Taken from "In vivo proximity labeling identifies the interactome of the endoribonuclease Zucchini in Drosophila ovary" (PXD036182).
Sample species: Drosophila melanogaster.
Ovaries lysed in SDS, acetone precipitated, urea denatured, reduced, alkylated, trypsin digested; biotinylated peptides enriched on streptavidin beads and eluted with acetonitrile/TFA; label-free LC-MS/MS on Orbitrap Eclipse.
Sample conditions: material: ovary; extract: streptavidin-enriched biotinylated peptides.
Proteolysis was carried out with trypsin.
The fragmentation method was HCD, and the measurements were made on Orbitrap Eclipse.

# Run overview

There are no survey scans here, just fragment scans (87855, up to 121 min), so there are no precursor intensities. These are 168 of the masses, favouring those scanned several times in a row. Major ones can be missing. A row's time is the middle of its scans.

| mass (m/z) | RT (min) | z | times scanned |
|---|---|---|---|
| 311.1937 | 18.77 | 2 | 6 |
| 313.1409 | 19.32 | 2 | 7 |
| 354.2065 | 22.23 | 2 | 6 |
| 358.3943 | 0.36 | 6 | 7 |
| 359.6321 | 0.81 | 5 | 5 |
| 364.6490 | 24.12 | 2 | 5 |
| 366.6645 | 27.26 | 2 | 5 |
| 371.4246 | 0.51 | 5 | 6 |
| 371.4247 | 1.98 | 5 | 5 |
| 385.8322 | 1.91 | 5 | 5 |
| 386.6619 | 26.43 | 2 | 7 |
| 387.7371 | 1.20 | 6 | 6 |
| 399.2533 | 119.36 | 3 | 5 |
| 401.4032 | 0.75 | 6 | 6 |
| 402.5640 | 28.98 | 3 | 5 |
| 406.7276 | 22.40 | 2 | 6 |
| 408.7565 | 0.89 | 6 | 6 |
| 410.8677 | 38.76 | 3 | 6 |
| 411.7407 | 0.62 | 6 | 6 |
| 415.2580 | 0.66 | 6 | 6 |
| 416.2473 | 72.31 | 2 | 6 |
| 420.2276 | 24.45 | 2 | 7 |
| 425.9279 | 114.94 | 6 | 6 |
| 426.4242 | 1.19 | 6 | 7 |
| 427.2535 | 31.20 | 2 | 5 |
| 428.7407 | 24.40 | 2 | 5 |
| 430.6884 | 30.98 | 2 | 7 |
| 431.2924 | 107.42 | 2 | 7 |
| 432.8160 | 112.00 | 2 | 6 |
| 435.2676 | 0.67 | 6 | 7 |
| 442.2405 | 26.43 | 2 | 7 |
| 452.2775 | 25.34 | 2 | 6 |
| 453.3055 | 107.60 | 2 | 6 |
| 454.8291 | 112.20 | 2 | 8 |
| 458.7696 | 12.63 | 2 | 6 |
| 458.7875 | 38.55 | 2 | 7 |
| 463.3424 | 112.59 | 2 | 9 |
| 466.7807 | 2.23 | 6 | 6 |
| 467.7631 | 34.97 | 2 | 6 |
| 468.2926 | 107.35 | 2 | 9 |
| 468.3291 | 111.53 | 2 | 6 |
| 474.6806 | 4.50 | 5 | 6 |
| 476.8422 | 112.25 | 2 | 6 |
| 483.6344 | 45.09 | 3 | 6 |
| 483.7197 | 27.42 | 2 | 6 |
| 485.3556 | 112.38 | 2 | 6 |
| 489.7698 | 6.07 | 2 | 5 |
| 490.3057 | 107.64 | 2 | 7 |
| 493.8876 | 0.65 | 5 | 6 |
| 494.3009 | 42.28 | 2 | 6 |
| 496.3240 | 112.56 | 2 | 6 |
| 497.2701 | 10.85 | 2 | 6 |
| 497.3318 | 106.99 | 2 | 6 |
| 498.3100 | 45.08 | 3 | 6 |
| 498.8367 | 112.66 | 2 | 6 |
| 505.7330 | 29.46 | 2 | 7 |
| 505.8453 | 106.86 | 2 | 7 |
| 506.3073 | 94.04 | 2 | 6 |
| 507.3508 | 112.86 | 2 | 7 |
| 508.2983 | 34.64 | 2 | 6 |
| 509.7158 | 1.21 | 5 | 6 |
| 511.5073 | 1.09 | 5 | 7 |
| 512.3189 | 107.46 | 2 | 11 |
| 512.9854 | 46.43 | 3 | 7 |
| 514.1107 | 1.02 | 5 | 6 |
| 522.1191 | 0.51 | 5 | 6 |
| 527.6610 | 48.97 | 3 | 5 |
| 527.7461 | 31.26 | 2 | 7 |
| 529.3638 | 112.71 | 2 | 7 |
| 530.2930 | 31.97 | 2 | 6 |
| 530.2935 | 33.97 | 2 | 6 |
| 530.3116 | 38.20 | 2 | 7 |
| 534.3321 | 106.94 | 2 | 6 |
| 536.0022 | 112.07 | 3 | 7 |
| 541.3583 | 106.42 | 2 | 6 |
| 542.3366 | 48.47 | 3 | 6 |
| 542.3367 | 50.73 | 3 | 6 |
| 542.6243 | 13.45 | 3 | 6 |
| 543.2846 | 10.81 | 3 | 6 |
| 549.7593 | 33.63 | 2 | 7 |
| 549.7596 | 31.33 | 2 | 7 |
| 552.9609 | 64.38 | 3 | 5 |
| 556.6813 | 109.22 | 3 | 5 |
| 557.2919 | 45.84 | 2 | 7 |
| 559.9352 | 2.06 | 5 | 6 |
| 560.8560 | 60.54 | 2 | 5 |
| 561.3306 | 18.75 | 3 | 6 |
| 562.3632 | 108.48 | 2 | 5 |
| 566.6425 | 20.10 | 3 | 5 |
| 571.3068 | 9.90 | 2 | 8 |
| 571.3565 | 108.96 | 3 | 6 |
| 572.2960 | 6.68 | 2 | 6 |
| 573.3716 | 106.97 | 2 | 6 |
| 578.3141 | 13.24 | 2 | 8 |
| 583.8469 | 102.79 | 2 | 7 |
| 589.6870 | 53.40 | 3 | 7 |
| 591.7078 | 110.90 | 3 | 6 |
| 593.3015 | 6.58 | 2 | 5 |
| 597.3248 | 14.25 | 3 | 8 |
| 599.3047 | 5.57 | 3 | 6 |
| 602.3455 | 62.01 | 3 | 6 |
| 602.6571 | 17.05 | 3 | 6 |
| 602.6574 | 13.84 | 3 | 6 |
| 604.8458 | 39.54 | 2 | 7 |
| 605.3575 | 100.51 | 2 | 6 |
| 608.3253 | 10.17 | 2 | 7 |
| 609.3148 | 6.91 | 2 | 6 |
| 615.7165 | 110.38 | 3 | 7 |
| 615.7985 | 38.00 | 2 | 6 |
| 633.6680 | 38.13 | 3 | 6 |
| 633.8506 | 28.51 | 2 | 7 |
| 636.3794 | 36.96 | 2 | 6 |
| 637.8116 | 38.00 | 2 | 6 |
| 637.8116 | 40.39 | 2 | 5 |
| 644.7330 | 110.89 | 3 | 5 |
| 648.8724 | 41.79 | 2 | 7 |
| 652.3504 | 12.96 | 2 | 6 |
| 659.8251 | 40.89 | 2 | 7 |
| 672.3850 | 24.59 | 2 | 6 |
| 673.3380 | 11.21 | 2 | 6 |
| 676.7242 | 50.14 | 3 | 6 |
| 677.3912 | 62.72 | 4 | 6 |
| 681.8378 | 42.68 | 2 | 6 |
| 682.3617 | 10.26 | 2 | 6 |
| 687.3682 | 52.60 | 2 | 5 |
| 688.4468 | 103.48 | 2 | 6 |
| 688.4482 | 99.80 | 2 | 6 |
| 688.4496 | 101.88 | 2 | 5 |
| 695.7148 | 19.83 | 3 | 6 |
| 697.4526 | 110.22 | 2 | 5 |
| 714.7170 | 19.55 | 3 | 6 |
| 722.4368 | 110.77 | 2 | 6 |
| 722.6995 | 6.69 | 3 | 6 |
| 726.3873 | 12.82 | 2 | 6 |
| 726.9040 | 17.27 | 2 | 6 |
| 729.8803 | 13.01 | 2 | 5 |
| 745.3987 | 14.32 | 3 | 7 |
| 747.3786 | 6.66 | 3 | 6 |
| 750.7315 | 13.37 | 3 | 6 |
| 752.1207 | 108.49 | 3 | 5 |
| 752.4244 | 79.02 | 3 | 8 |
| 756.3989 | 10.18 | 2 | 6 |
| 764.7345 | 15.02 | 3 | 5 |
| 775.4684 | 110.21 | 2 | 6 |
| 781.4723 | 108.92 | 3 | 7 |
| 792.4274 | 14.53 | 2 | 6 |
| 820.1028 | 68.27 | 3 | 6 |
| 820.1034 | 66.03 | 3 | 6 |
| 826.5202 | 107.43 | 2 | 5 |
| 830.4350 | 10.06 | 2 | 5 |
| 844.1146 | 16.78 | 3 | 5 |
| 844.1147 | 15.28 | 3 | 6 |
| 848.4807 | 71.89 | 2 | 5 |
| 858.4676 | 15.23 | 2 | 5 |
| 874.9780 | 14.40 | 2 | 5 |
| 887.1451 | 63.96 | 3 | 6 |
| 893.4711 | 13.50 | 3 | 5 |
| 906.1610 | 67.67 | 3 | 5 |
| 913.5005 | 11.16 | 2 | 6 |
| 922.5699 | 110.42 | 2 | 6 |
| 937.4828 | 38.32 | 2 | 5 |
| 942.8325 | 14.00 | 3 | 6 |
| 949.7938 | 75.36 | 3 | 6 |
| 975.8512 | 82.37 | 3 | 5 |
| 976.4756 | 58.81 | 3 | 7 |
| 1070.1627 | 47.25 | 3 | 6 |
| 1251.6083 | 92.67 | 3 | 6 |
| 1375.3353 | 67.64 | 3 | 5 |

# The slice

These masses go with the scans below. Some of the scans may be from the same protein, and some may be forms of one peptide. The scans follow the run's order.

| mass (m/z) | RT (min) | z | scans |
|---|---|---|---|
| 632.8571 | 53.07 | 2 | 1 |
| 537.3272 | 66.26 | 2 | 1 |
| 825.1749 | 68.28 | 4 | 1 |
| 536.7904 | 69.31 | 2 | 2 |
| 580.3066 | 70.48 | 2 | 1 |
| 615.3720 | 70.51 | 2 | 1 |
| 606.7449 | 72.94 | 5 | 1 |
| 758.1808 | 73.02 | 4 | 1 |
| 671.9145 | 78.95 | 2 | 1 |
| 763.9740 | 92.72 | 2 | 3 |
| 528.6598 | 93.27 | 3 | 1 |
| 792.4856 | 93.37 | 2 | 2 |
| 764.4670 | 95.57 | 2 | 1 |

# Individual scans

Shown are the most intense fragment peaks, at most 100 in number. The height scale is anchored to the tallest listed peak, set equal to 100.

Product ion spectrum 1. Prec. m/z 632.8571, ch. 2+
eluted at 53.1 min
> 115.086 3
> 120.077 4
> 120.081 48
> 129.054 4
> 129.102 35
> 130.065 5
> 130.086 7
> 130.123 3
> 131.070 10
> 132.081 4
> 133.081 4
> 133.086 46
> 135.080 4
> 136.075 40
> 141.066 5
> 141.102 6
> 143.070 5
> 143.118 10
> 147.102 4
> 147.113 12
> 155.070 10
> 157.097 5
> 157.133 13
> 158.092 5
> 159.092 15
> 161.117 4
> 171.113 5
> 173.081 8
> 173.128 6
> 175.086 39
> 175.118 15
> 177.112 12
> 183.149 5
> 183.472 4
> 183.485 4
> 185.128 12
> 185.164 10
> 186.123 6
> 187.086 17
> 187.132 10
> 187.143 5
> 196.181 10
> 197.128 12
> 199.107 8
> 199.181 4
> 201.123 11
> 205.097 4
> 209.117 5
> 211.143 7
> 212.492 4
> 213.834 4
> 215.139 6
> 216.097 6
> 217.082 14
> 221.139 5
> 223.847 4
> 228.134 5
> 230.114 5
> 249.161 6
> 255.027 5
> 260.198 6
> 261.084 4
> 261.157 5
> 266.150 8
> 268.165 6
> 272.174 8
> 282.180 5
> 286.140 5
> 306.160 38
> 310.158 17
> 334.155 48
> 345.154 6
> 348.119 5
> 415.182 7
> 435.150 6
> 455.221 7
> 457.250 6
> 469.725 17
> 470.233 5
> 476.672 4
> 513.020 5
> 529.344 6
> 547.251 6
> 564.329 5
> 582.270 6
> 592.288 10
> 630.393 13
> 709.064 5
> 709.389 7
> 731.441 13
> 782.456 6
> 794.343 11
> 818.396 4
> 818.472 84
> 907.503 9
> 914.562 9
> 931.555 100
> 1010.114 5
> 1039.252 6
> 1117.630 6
What each peak is:
mz,ion
175.12,y1+ +R
529.34,y4+ +ILQ
630.39,y5+ +T
731.44,y6+ +T
818.47,y7+ +S
931.56,y8+ +I
1117.63,y9+ +W
334.16,b2+ +FW
158.09,y1-NH3+
306.16,a2+
120.08,F immonium
159.09,W immonium
Sequence: FWISTTILQR
ID confidence: 99%
Not ruled out: -
Source protein: GM01209p (CG6479, Q95SF0)

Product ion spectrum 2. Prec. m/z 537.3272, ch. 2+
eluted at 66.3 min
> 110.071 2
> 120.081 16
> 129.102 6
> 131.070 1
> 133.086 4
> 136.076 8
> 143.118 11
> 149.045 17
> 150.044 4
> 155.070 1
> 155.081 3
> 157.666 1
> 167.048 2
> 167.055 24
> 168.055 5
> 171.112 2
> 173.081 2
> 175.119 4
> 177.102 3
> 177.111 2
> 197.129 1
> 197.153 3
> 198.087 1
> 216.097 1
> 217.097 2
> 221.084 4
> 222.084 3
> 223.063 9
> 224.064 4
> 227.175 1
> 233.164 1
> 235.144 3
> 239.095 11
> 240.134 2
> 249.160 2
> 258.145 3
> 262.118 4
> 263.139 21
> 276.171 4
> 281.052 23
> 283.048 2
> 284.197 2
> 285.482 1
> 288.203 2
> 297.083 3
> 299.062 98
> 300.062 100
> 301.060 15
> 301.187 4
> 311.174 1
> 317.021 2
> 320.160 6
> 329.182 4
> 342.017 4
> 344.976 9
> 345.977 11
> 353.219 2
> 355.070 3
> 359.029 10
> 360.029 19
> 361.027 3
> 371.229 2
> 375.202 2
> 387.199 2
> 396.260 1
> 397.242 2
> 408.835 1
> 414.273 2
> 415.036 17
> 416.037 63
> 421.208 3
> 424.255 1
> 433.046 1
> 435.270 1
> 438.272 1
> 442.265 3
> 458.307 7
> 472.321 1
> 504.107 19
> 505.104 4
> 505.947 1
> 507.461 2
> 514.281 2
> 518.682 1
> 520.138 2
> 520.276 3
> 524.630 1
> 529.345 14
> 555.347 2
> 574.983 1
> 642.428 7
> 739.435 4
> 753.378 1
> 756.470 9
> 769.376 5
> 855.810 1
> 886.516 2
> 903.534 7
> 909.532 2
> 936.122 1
What each peak is:
mz,ion
175.12,y1+ +R
288.20,y2+ +L
458.31,y4+ +AV
529.35,y5+ +A
642.43,y6+ +L
756.47,y7+ +N
903.53,y8+ +F
171.11,b2+ +GI
886.52,y8-NH3+
143.12,a2+
120.08,F immonium
Sequence: GIFNLAAVLR
ID confidence: 90%
Not ruled out: -
Source protein: Fatty acid synthase (FASN1, B7Z001)

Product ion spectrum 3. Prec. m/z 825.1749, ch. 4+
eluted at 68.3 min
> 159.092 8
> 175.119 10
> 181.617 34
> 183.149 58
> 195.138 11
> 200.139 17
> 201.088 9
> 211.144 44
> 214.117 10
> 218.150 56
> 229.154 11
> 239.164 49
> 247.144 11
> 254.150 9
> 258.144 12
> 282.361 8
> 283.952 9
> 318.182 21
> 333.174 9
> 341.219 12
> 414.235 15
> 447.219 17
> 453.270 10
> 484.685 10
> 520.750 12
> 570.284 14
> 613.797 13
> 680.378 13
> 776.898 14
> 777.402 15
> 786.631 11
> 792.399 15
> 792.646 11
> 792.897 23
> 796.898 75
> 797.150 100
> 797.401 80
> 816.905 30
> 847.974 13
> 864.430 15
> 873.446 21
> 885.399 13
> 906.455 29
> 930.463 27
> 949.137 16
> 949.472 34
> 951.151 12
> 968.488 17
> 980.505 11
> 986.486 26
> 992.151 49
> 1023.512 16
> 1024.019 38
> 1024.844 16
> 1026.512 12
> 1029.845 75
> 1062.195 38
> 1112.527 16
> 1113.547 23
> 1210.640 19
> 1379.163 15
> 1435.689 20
What each peak is:
mz,ion
218.15,y2+ +AK
333.17,y3+ +D
447.22,y5+ +GG
885.40,y8+ +FYQ
816.91,y14++
873.45,y15++ +L
930.46,y16++ +N
1023.51,y18++ +SV
906.46,y23+++
949.14,y24+++ +Q
992.15,y25+++ +E
1029.85,y26+++ +L
1062.20,y27+++ +P
796.90,y27++++
211.14,b2+ +LP
453.27,b4+ +LE
776.90,b13++
951.15,b23+++
200.14,y2-H2O+
864.43,y15-H2O++
949.47,b16-H2O++
183.15,a2+
214.12,int VN
414.24,int SVNL
777.40,b13++ isotope
797.15,y27++++ isotope
797.40,y27++++ 2nd isotope
1024.02,y18++ isotope
Sequence: LPLEQQQRC(+57.02)VSVNLYSVLREFYQGGDAK
ID confidence: 90%
Not ruled out: -
Source protein: tRNA (adenine(58)-N(1))-methyltransferase non-catalytic subunit TRM6 (Trmt6, Q8MS69)

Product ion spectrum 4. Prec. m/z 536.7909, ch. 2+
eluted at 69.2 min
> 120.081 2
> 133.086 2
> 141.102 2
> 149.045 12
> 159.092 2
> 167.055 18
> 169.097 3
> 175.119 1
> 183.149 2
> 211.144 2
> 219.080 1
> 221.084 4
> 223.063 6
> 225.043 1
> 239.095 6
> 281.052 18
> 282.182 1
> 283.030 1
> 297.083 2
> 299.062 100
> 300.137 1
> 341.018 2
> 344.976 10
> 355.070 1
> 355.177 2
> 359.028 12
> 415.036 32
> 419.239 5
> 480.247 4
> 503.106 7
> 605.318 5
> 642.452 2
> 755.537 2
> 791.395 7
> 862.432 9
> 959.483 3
What each peak is:
mz,ion
175.12,y1+ +R
419.24,y3+ +PF
605.32,y4+ +W
791.40,y5+ +W
862.43,y6+ +A
959.48,y7+ +P
480.25,y7++
211.14,b2+ +LP
282.18,b3+ +A
183.15,a2+
120.08,F immonium
159.09,W immonium
Sequence: LPAWWPFR
ID confidence: 99%
Not ruled out: -
Source protein: LD25952p (Acbp7, Q9VQI6)

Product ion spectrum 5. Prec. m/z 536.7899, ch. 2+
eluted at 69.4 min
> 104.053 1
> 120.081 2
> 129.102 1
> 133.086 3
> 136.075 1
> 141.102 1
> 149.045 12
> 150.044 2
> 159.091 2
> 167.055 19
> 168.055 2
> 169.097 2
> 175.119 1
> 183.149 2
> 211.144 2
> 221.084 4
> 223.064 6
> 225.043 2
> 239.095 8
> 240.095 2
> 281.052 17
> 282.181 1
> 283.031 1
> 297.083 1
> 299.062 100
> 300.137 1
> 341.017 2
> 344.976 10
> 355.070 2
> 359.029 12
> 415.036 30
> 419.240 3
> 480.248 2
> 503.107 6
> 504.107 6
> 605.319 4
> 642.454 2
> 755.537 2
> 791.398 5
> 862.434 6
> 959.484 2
Same precursor as scan 4 and at about the same time. Shared peaks include that scan's b3+, y1+, y3+, y4+, y5+, y6+, y7+ and y7++.
What each peak is:
mz,ion
175.12,y1+ +R
419.24,y3+ +PF
605.32,y4+ +W
791.40,y5+ +W
862.43,y6+ +A
959.48,y7+ +P
480.25,y7++
211.14,b2+ +LP
282.18,b3+ +A
183.15,a2+
120.08,F immonium
159.09,W immonium
Sequence: LPAWWPFR
ID confidence: 90%
Not ruled out: -
Source protein: LD25952p (Acbp7, Q9VQI6)

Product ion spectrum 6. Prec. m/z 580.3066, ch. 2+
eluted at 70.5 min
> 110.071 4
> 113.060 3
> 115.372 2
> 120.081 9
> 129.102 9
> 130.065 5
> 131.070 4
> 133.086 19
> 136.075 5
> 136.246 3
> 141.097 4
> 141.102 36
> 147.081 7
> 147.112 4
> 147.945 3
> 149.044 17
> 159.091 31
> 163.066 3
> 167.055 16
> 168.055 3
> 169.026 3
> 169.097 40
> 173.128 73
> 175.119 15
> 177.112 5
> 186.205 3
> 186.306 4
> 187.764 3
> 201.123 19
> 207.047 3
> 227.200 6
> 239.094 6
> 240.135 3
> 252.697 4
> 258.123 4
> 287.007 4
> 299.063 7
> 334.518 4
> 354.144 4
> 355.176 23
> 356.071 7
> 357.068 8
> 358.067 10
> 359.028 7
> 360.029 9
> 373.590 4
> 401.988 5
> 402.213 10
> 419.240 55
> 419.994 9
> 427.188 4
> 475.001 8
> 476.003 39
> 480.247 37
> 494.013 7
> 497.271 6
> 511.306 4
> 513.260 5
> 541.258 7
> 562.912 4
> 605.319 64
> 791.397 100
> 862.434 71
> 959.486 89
Against scan 4, the neutral mass is about 87.03 Da heavier. The peaks in common include scan 4's y1+, y3+, y4+, y5+, y6+, y7+ and y7++.
What each peak is:
mz,ion
175.12,y1+ +R
419.24,y3+ +PF
605.32,y4+ +W
791.40,y5+ +W
862.43,y6+ +A
959.49,y7+ +P
480.25,y7++
201.12,b2+ +SL
402.21,y3-NH3+
173.13,a2+
141.10,int PA-CO
169.10,int PA
258.12,int AW
355.18,int PAW
541.26,int PAWW
120.08,F immonium
159.09,W immonium
Sequence: SLPAWWPFR
ID confidence: 99%
Not ruled out: -
Source protein: LD25952p (Acbp7, Q9VQI6)

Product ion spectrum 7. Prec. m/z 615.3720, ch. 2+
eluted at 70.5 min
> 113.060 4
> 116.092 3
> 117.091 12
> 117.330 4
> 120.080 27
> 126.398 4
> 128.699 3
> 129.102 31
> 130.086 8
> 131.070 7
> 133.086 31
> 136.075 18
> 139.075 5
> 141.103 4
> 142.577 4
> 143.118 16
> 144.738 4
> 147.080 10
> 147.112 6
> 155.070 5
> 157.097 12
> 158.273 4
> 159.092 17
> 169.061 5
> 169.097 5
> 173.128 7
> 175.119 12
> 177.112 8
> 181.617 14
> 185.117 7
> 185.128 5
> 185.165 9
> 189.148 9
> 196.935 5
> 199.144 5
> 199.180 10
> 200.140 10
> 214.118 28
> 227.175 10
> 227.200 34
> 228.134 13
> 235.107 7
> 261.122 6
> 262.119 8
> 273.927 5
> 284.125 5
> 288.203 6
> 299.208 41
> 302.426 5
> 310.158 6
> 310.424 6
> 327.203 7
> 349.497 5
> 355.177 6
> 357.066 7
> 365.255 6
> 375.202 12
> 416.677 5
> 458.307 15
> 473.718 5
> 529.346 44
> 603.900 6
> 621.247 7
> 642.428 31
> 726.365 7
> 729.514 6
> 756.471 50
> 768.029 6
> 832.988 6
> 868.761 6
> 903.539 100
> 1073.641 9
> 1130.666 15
Relative to scan 2, this peptide measures about 156.09 Da heavier. The peaks in common include scan 2's y1+, y2+, y4+, y5+, y6+, y7+ and y8+. Moved by the same mass: that scan's b2+ to 327.20 (b4+ here).
What each peak is:
mz,ion
175.12,y1+ +R
288.20,y2+ +L
458.31,y4+ +AV
529.35,y5+ +A
642.43,y6+ +L
756.47,y7+ +N
903.54,y8+ +F
1073.64,y10+ +GI
1130.67,y11+ +G
157.10,b2+ +VG
214.12,b3+ +G
327.20,b4+ +I
129.10,a2+
299.21,a4+
185.13,int LA
200.14,int NL-CO
228.13,int NL
262.12,int FN
375.20,int IFN
120.08,F immonium
Sequence: VGGIFNLAAVLR
ID confidence: 99%
Not ruled out: -
Source protein: Fatty acid synthase (FASN1, B7Z001)

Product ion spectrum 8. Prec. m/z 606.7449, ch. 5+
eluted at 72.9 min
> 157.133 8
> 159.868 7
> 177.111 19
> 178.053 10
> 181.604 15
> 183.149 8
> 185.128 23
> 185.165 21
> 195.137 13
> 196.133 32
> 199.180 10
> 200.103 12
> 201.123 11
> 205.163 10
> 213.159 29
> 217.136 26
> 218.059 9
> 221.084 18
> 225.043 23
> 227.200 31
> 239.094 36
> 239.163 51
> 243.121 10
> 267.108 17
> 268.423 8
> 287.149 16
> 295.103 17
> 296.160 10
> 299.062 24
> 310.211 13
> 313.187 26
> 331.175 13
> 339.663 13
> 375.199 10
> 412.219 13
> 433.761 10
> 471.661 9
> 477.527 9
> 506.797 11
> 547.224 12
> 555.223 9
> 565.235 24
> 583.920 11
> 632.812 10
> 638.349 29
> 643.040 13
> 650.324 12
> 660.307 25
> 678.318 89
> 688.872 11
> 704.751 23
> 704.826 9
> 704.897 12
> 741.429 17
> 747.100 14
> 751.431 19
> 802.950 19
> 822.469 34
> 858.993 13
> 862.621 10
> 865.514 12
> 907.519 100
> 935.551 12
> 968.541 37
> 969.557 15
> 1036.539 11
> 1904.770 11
What each peak is:
mz,ion
1036.54,y9+
688.87,y12++ +PSR
858.99,y15++ +LVK
907.52,y16++ +P
643.04,y17+++ +L
747.10,y20+++ +QAL
267.11,b2+ +EH
565.24,b5+ +PSN
678.32,b6+ +I
339.66,b6++
547.22,b5-H2O+
660.31,b6-H2O+
704.90,b13-H2O++
650.32,a6+
310.21,int PLV
313.19,int LQA
412.22,int PSNI
Sequence: EHPSNILQALLPLVKPSRPVVVFSTC(+57.02)K
ID confidence: 90%
Not ruled out: -
Source protein: tRNA (adenine(58)-N(1))-methyltransferase non-catalytic subunit TRM6 (Trmt6, Q8MS69)

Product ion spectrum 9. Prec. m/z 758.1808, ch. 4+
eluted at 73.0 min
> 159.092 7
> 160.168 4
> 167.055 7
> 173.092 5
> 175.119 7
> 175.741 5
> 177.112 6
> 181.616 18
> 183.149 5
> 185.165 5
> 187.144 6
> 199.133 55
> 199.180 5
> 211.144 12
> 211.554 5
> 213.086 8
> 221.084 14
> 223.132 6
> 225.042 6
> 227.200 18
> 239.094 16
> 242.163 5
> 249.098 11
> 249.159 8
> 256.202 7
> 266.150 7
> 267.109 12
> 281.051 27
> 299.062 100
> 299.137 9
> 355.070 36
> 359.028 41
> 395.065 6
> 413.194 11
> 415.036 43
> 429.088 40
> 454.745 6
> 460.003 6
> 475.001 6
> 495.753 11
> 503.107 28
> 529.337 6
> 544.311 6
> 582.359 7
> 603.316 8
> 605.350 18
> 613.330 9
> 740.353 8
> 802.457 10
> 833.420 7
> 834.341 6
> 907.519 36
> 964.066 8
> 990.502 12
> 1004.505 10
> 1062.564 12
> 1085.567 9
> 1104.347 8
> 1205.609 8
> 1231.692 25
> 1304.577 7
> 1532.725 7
What each peak is:
mz,ion
802.46,y14++
907.52,y16++ +PL
605.35,y16+++
964.07,y17++ +L
267.11,b2+ +EH
990.50,b9+
495.75,b9++
249.10,b2-H2O+
1085.57,b10-H2O+
Sequence: EHPSNILQALLPLVKPSRPVVVFSTC(+57.02)K
ID confidence: 60%
Not ruled out: -
Source protein: tRNA (adenine(58)-N(1))-methyltransferase non-catalytic subunit TRM6 (Trmt6, Q8MS69), if the peptide is right

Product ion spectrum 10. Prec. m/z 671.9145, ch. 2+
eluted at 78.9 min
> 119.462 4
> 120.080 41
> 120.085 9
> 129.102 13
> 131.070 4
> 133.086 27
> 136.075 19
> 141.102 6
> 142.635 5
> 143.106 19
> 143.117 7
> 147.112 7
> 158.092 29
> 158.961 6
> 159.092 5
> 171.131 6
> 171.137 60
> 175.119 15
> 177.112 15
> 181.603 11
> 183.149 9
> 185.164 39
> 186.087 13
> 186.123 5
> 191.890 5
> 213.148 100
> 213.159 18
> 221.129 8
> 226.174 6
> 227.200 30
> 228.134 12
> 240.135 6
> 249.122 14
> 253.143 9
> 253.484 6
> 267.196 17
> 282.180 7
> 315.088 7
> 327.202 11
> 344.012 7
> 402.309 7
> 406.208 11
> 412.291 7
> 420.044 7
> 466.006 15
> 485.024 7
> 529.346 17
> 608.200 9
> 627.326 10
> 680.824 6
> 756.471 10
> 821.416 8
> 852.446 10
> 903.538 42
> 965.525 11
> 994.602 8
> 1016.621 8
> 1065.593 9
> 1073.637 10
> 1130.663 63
Against scan 7, the neutral mass is about 113.09 Da heavier. Shared peaks include scan 7's y1+, y5+, y7+, y8+, y10+ and y11+. Shifted by that mass: scan 7's b3+ to 327.20 (b4+ here).
What each peak is:
mz,ion
175.12,y1+ +R
529.35,y5+
756.47,y7+ +NL
903.54,y8+ +F
1016.62,y9+ +I
1073.64,y10+ +G
1130.66,y11+ +G
213.16,b2+ +LV
327.20,b4+ +GG
158.09,y1-NH3+
185.16,a2+
228.13,int GGI
120.08,F immonium
Sequence: LVGGIFNLAAVLR
ID confidence: 99%
Not ruled out: -
Source protein: Fatty acid synthase (FASN1, B7Z001)

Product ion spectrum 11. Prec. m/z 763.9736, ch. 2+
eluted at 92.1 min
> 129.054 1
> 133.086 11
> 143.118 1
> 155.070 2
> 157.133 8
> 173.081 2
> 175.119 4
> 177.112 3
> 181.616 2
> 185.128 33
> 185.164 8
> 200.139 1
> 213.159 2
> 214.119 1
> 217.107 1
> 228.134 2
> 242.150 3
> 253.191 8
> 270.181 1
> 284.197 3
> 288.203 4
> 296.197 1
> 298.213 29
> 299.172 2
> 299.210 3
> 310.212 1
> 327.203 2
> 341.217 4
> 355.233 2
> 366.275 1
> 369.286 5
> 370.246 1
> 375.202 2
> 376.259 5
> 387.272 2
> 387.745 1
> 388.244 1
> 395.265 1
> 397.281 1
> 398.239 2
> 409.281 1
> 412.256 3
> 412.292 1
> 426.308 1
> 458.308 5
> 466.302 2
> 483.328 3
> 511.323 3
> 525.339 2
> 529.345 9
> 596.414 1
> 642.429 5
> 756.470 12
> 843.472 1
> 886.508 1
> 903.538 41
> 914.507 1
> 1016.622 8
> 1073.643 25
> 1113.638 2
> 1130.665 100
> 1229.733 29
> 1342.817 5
Relative to scan 10, this peptide measures about 184.12 Da heavier. Shared peaks include that scan's y1+, y5+, y7+, y8+, y9+, y10+ and y11+. Moved by the same mass: scan 10's b2+ to 397.28 (b4+ here), b4+ to 511.32 (b6+ here).
What each peak is:
mz,ion
175.12,y1+ +R
288.20,y2+ +L
387.27,y3+ +V
458.31,y4+ +A
529.35,y5+ +A
642.43,y6+ +L
756.47,y7+ +N
903.54,y8+ +F
1016.62,y9+ +I
1073.64,y10+ +G
1130.67,y11+ +G
1229.73,y12+ +V
1342.82,y13+ +L
185.13,b2+ +LA
298.21,b3+ +L
397.28,b4+ +V
511.32,b6+ +GG
370.25,y3-NH3+
886.51,y8-NH3+
1113.64,y11-NH3+
157.13,a2+
369.29,a4+
483.33,a6+
185.16,int LV-CO
200.14,int NL-CO
213.16,int LV
214.12,int VGG
228.13,int NL
242.15,int AAV
270.18,int LVG
284.20,int ALV
299.17,int NLA
327.20,int LVGG
341.22,int ALVG
355.23,int LAAV
375.20,int IFN
Sequence: LALVGGIFNLAAVLR
ID confidence: 99%
Not ruled out: -
Source protein: Fatty acid synthase (FASN1, B7Z001)

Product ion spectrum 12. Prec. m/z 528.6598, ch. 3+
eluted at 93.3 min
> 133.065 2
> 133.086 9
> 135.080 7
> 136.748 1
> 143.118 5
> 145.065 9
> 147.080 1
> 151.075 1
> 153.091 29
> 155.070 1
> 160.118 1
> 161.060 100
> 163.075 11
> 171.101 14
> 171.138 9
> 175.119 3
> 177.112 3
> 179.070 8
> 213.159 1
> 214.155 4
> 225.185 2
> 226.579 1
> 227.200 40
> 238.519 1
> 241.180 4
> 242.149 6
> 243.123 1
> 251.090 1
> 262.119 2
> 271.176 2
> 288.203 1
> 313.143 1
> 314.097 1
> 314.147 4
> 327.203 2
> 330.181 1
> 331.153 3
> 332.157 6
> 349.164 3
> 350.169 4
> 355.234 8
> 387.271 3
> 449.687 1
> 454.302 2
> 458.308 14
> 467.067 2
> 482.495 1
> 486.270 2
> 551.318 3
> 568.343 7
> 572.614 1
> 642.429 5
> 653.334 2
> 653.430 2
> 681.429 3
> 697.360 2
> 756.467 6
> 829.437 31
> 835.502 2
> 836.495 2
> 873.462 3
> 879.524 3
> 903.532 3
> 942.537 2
Relative to scan 11, this peptide measures about 57.02 Da heavier. Recurring here: that scan's y1+, y2+, y3+, y4+, y6+, y7+ and y8+. Shifted by that mass: that scan's b2+ to 242.15, b3+ to 355.23, b4+ to 454.30, b6+ to 568.34.
What each peak is:
mz,ion
175.12,y1+ +R
288.20,y2+ +L
387.27,y3+ +V
458.31,y4+ +A
642.43,y6+ +LA
756.47,y7+ +N
903.53,y8+ +F
242.15,b2+ +(+57.02)-LA
355.23,b3+ +L
454.30,b4+ +V
568.34,b6+ +GG
681.43,b7+ +I
942.54,b9+ +FN
271.18,y2-NH3+
143.12,a1+
214.16,a2+
653.43,a7+
Sequence: (+57.02)-LALVGGIFNLAAVLR
ID confidence: 75%
Not ruled out: -
Source protein: Fatty acid synthase (FASN1, B7Z001), if the peptide is right

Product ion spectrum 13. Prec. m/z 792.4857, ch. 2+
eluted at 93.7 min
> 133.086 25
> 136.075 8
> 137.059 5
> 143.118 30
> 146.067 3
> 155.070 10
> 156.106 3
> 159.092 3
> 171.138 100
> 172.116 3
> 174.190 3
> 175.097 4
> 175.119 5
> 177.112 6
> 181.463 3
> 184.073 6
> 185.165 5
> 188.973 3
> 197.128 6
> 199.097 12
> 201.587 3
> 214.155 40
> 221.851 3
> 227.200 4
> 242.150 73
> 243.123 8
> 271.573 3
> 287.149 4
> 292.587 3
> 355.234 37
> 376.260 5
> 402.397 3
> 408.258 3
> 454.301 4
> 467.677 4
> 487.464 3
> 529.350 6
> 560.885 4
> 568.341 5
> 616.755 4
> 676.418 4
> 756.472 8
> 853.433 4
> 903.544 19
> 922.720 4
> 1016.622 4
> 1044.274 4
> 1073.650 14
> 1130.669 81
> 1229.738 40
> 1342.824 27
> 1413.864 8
Compared with scan 11, this peptide measures about 57.02 Da heavier. The peaks in common include that scan's y5+, y7+, y8+, y9+, y10+, y11+, y12+ and y13+. Shifted by that mass: scan 11's b2+ to 242.15, b3+ to 355.23, b4+ to 454.30, b6+ to 568.34.
What each peak is:
mz,ion
175.12,y1+ +R
529.35,y5+
756.47,y7+ +NL
903.54,y8+ +F
1016.62,y9+ +I
1073.65,y10+ +G
1130.67,y11+ +G
1229.74,y12+ +V
1342.82,y13+ +L
1413.86,y14+ +A
242.15,b2+ +(+57.02)-LA
355.23,b3+ +L
454.30,b4+ +V
568.34,b6+ +GG
143.12,a1+
214.16,a2+
Sequence: (+57.02)-LALVGGIFNLAAVLR
ID confidence: 85%
Not ruled out: -
Source protein: Fatty acid synthase (FASN1, B7Z001)

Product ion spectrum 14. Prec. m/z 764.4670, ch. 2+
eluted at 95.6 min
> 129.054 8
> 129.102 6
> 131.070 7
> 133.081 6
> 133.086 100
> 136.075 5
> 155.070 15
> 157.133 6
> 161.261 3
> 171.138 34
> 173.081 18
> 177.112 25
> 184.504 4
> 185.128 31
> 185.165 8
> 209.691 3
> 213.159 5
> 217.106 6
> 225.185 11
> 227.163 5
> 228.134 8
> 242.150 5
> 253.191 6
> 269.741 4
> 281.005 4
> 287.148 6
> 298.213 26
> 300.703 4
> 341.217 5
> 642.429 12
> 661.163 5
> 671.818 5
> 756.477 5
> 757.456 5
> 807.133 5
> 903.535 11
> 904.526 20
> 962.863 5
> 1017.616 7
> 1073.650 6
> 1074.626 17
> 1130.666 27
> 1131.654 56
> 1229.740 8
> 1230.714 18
Relative to scan 11, the neutral mass is about 0.99 Da heavier. The peaks in common include that scan's b2+, b3+ and y6+. Moved by the same mass: scan 11's y7+ to 757.46, y8+ to 904.53, y9+ to 1017.62, y10+ to 1074.63, y11+ to 1131.65.
What each peak is:
mz,ion
642.43,y6+
757.46,y7+ +N(+0.98)
904.53,y8+ +F
1017.62,y9+ +I
1074.63,y10+ +G
1131.65,y11+ +G
1230.71,y12+ +V
185.13,b2+ +LA
298.21,b3+ +L
157.13,a2+
228.13,int GGI
242.15,int AAV
341.22,int ALVG
Sequence: LALVGGIFN(+0.98)LAAVLR
ID confidence: 98%
Not ruled out: -
Source protein: Fatty acid synthase (FASN1, B7Z001)

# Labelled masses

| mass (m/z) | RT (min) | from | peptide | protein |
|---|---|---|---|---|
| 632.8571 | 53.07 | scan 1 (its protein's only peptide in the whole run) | FWISTTILQR | GM01209p (Q95SF0) (rests on one peptide) |
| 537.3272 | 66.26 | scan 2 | GIFNLAAVLR | FASN1 |
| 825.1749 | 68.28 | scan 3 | LPLEQQQRC(+57.02)VSVNLYSVLREFYQGGDAK | Trmt6 |
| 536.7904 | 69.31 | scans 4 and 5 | LPAWWPFR | Acbp7 |
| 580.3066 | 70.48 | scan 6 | SLPAWWPFR | Acbp7 |
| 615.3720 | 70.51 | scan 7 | VGGIFNLAAVLR | FASN1 |
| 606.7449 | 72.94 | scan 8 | EHPSNILQALLPLVKPSRPVVVFSTC(+57.02)K | Trmt6 |
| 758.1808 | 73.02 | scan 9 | EHPSNILQALLPLVKPSRPVVVFSTC(+57.02)K (uncertain) | Trmt6, if the peptide is right |
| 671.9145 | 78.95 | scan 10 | LVGGIFNLAAVLR | FASN1 |
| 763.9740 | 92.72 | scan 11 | LALVGGIFNLAAVLR | FASN1 |
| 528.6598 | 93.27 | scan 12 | (+57.02)-LALVGGIFNLAAVLR (uncertain) | FASN1, if the peptide is right |
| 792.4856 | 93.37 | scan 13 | (+57.02)-LALVGGIFNLAAVLR | FASN1 |
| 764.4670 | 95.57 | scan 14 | LALVGGIFN(+0.98)LAAVLR | FASN1 |

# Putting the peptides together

- Scans 2, 7, 10, 11, 13 and 14: 4 peptides of Fatty acid synthase (FASN1, B7Z001). These scans cover residues 1991-2005 of its 2540 residues. Scan 12 may belong here too.
- Scans 3 and 8: 2 peptides of tRNA (adenine(58)-N(1))-methyltransferase non-catalytic subunit TRM6 (Trmt6, Q8MS69). These scans cover residues 256-283 and 362-388 of its 444 residues. Scan 9 may belong here too.
- Scans 4, 5 and 6: 2 peptides of LD25952p (Acbp7, Q9VQI6). These scans cover residues 284-292 of its 324 residues.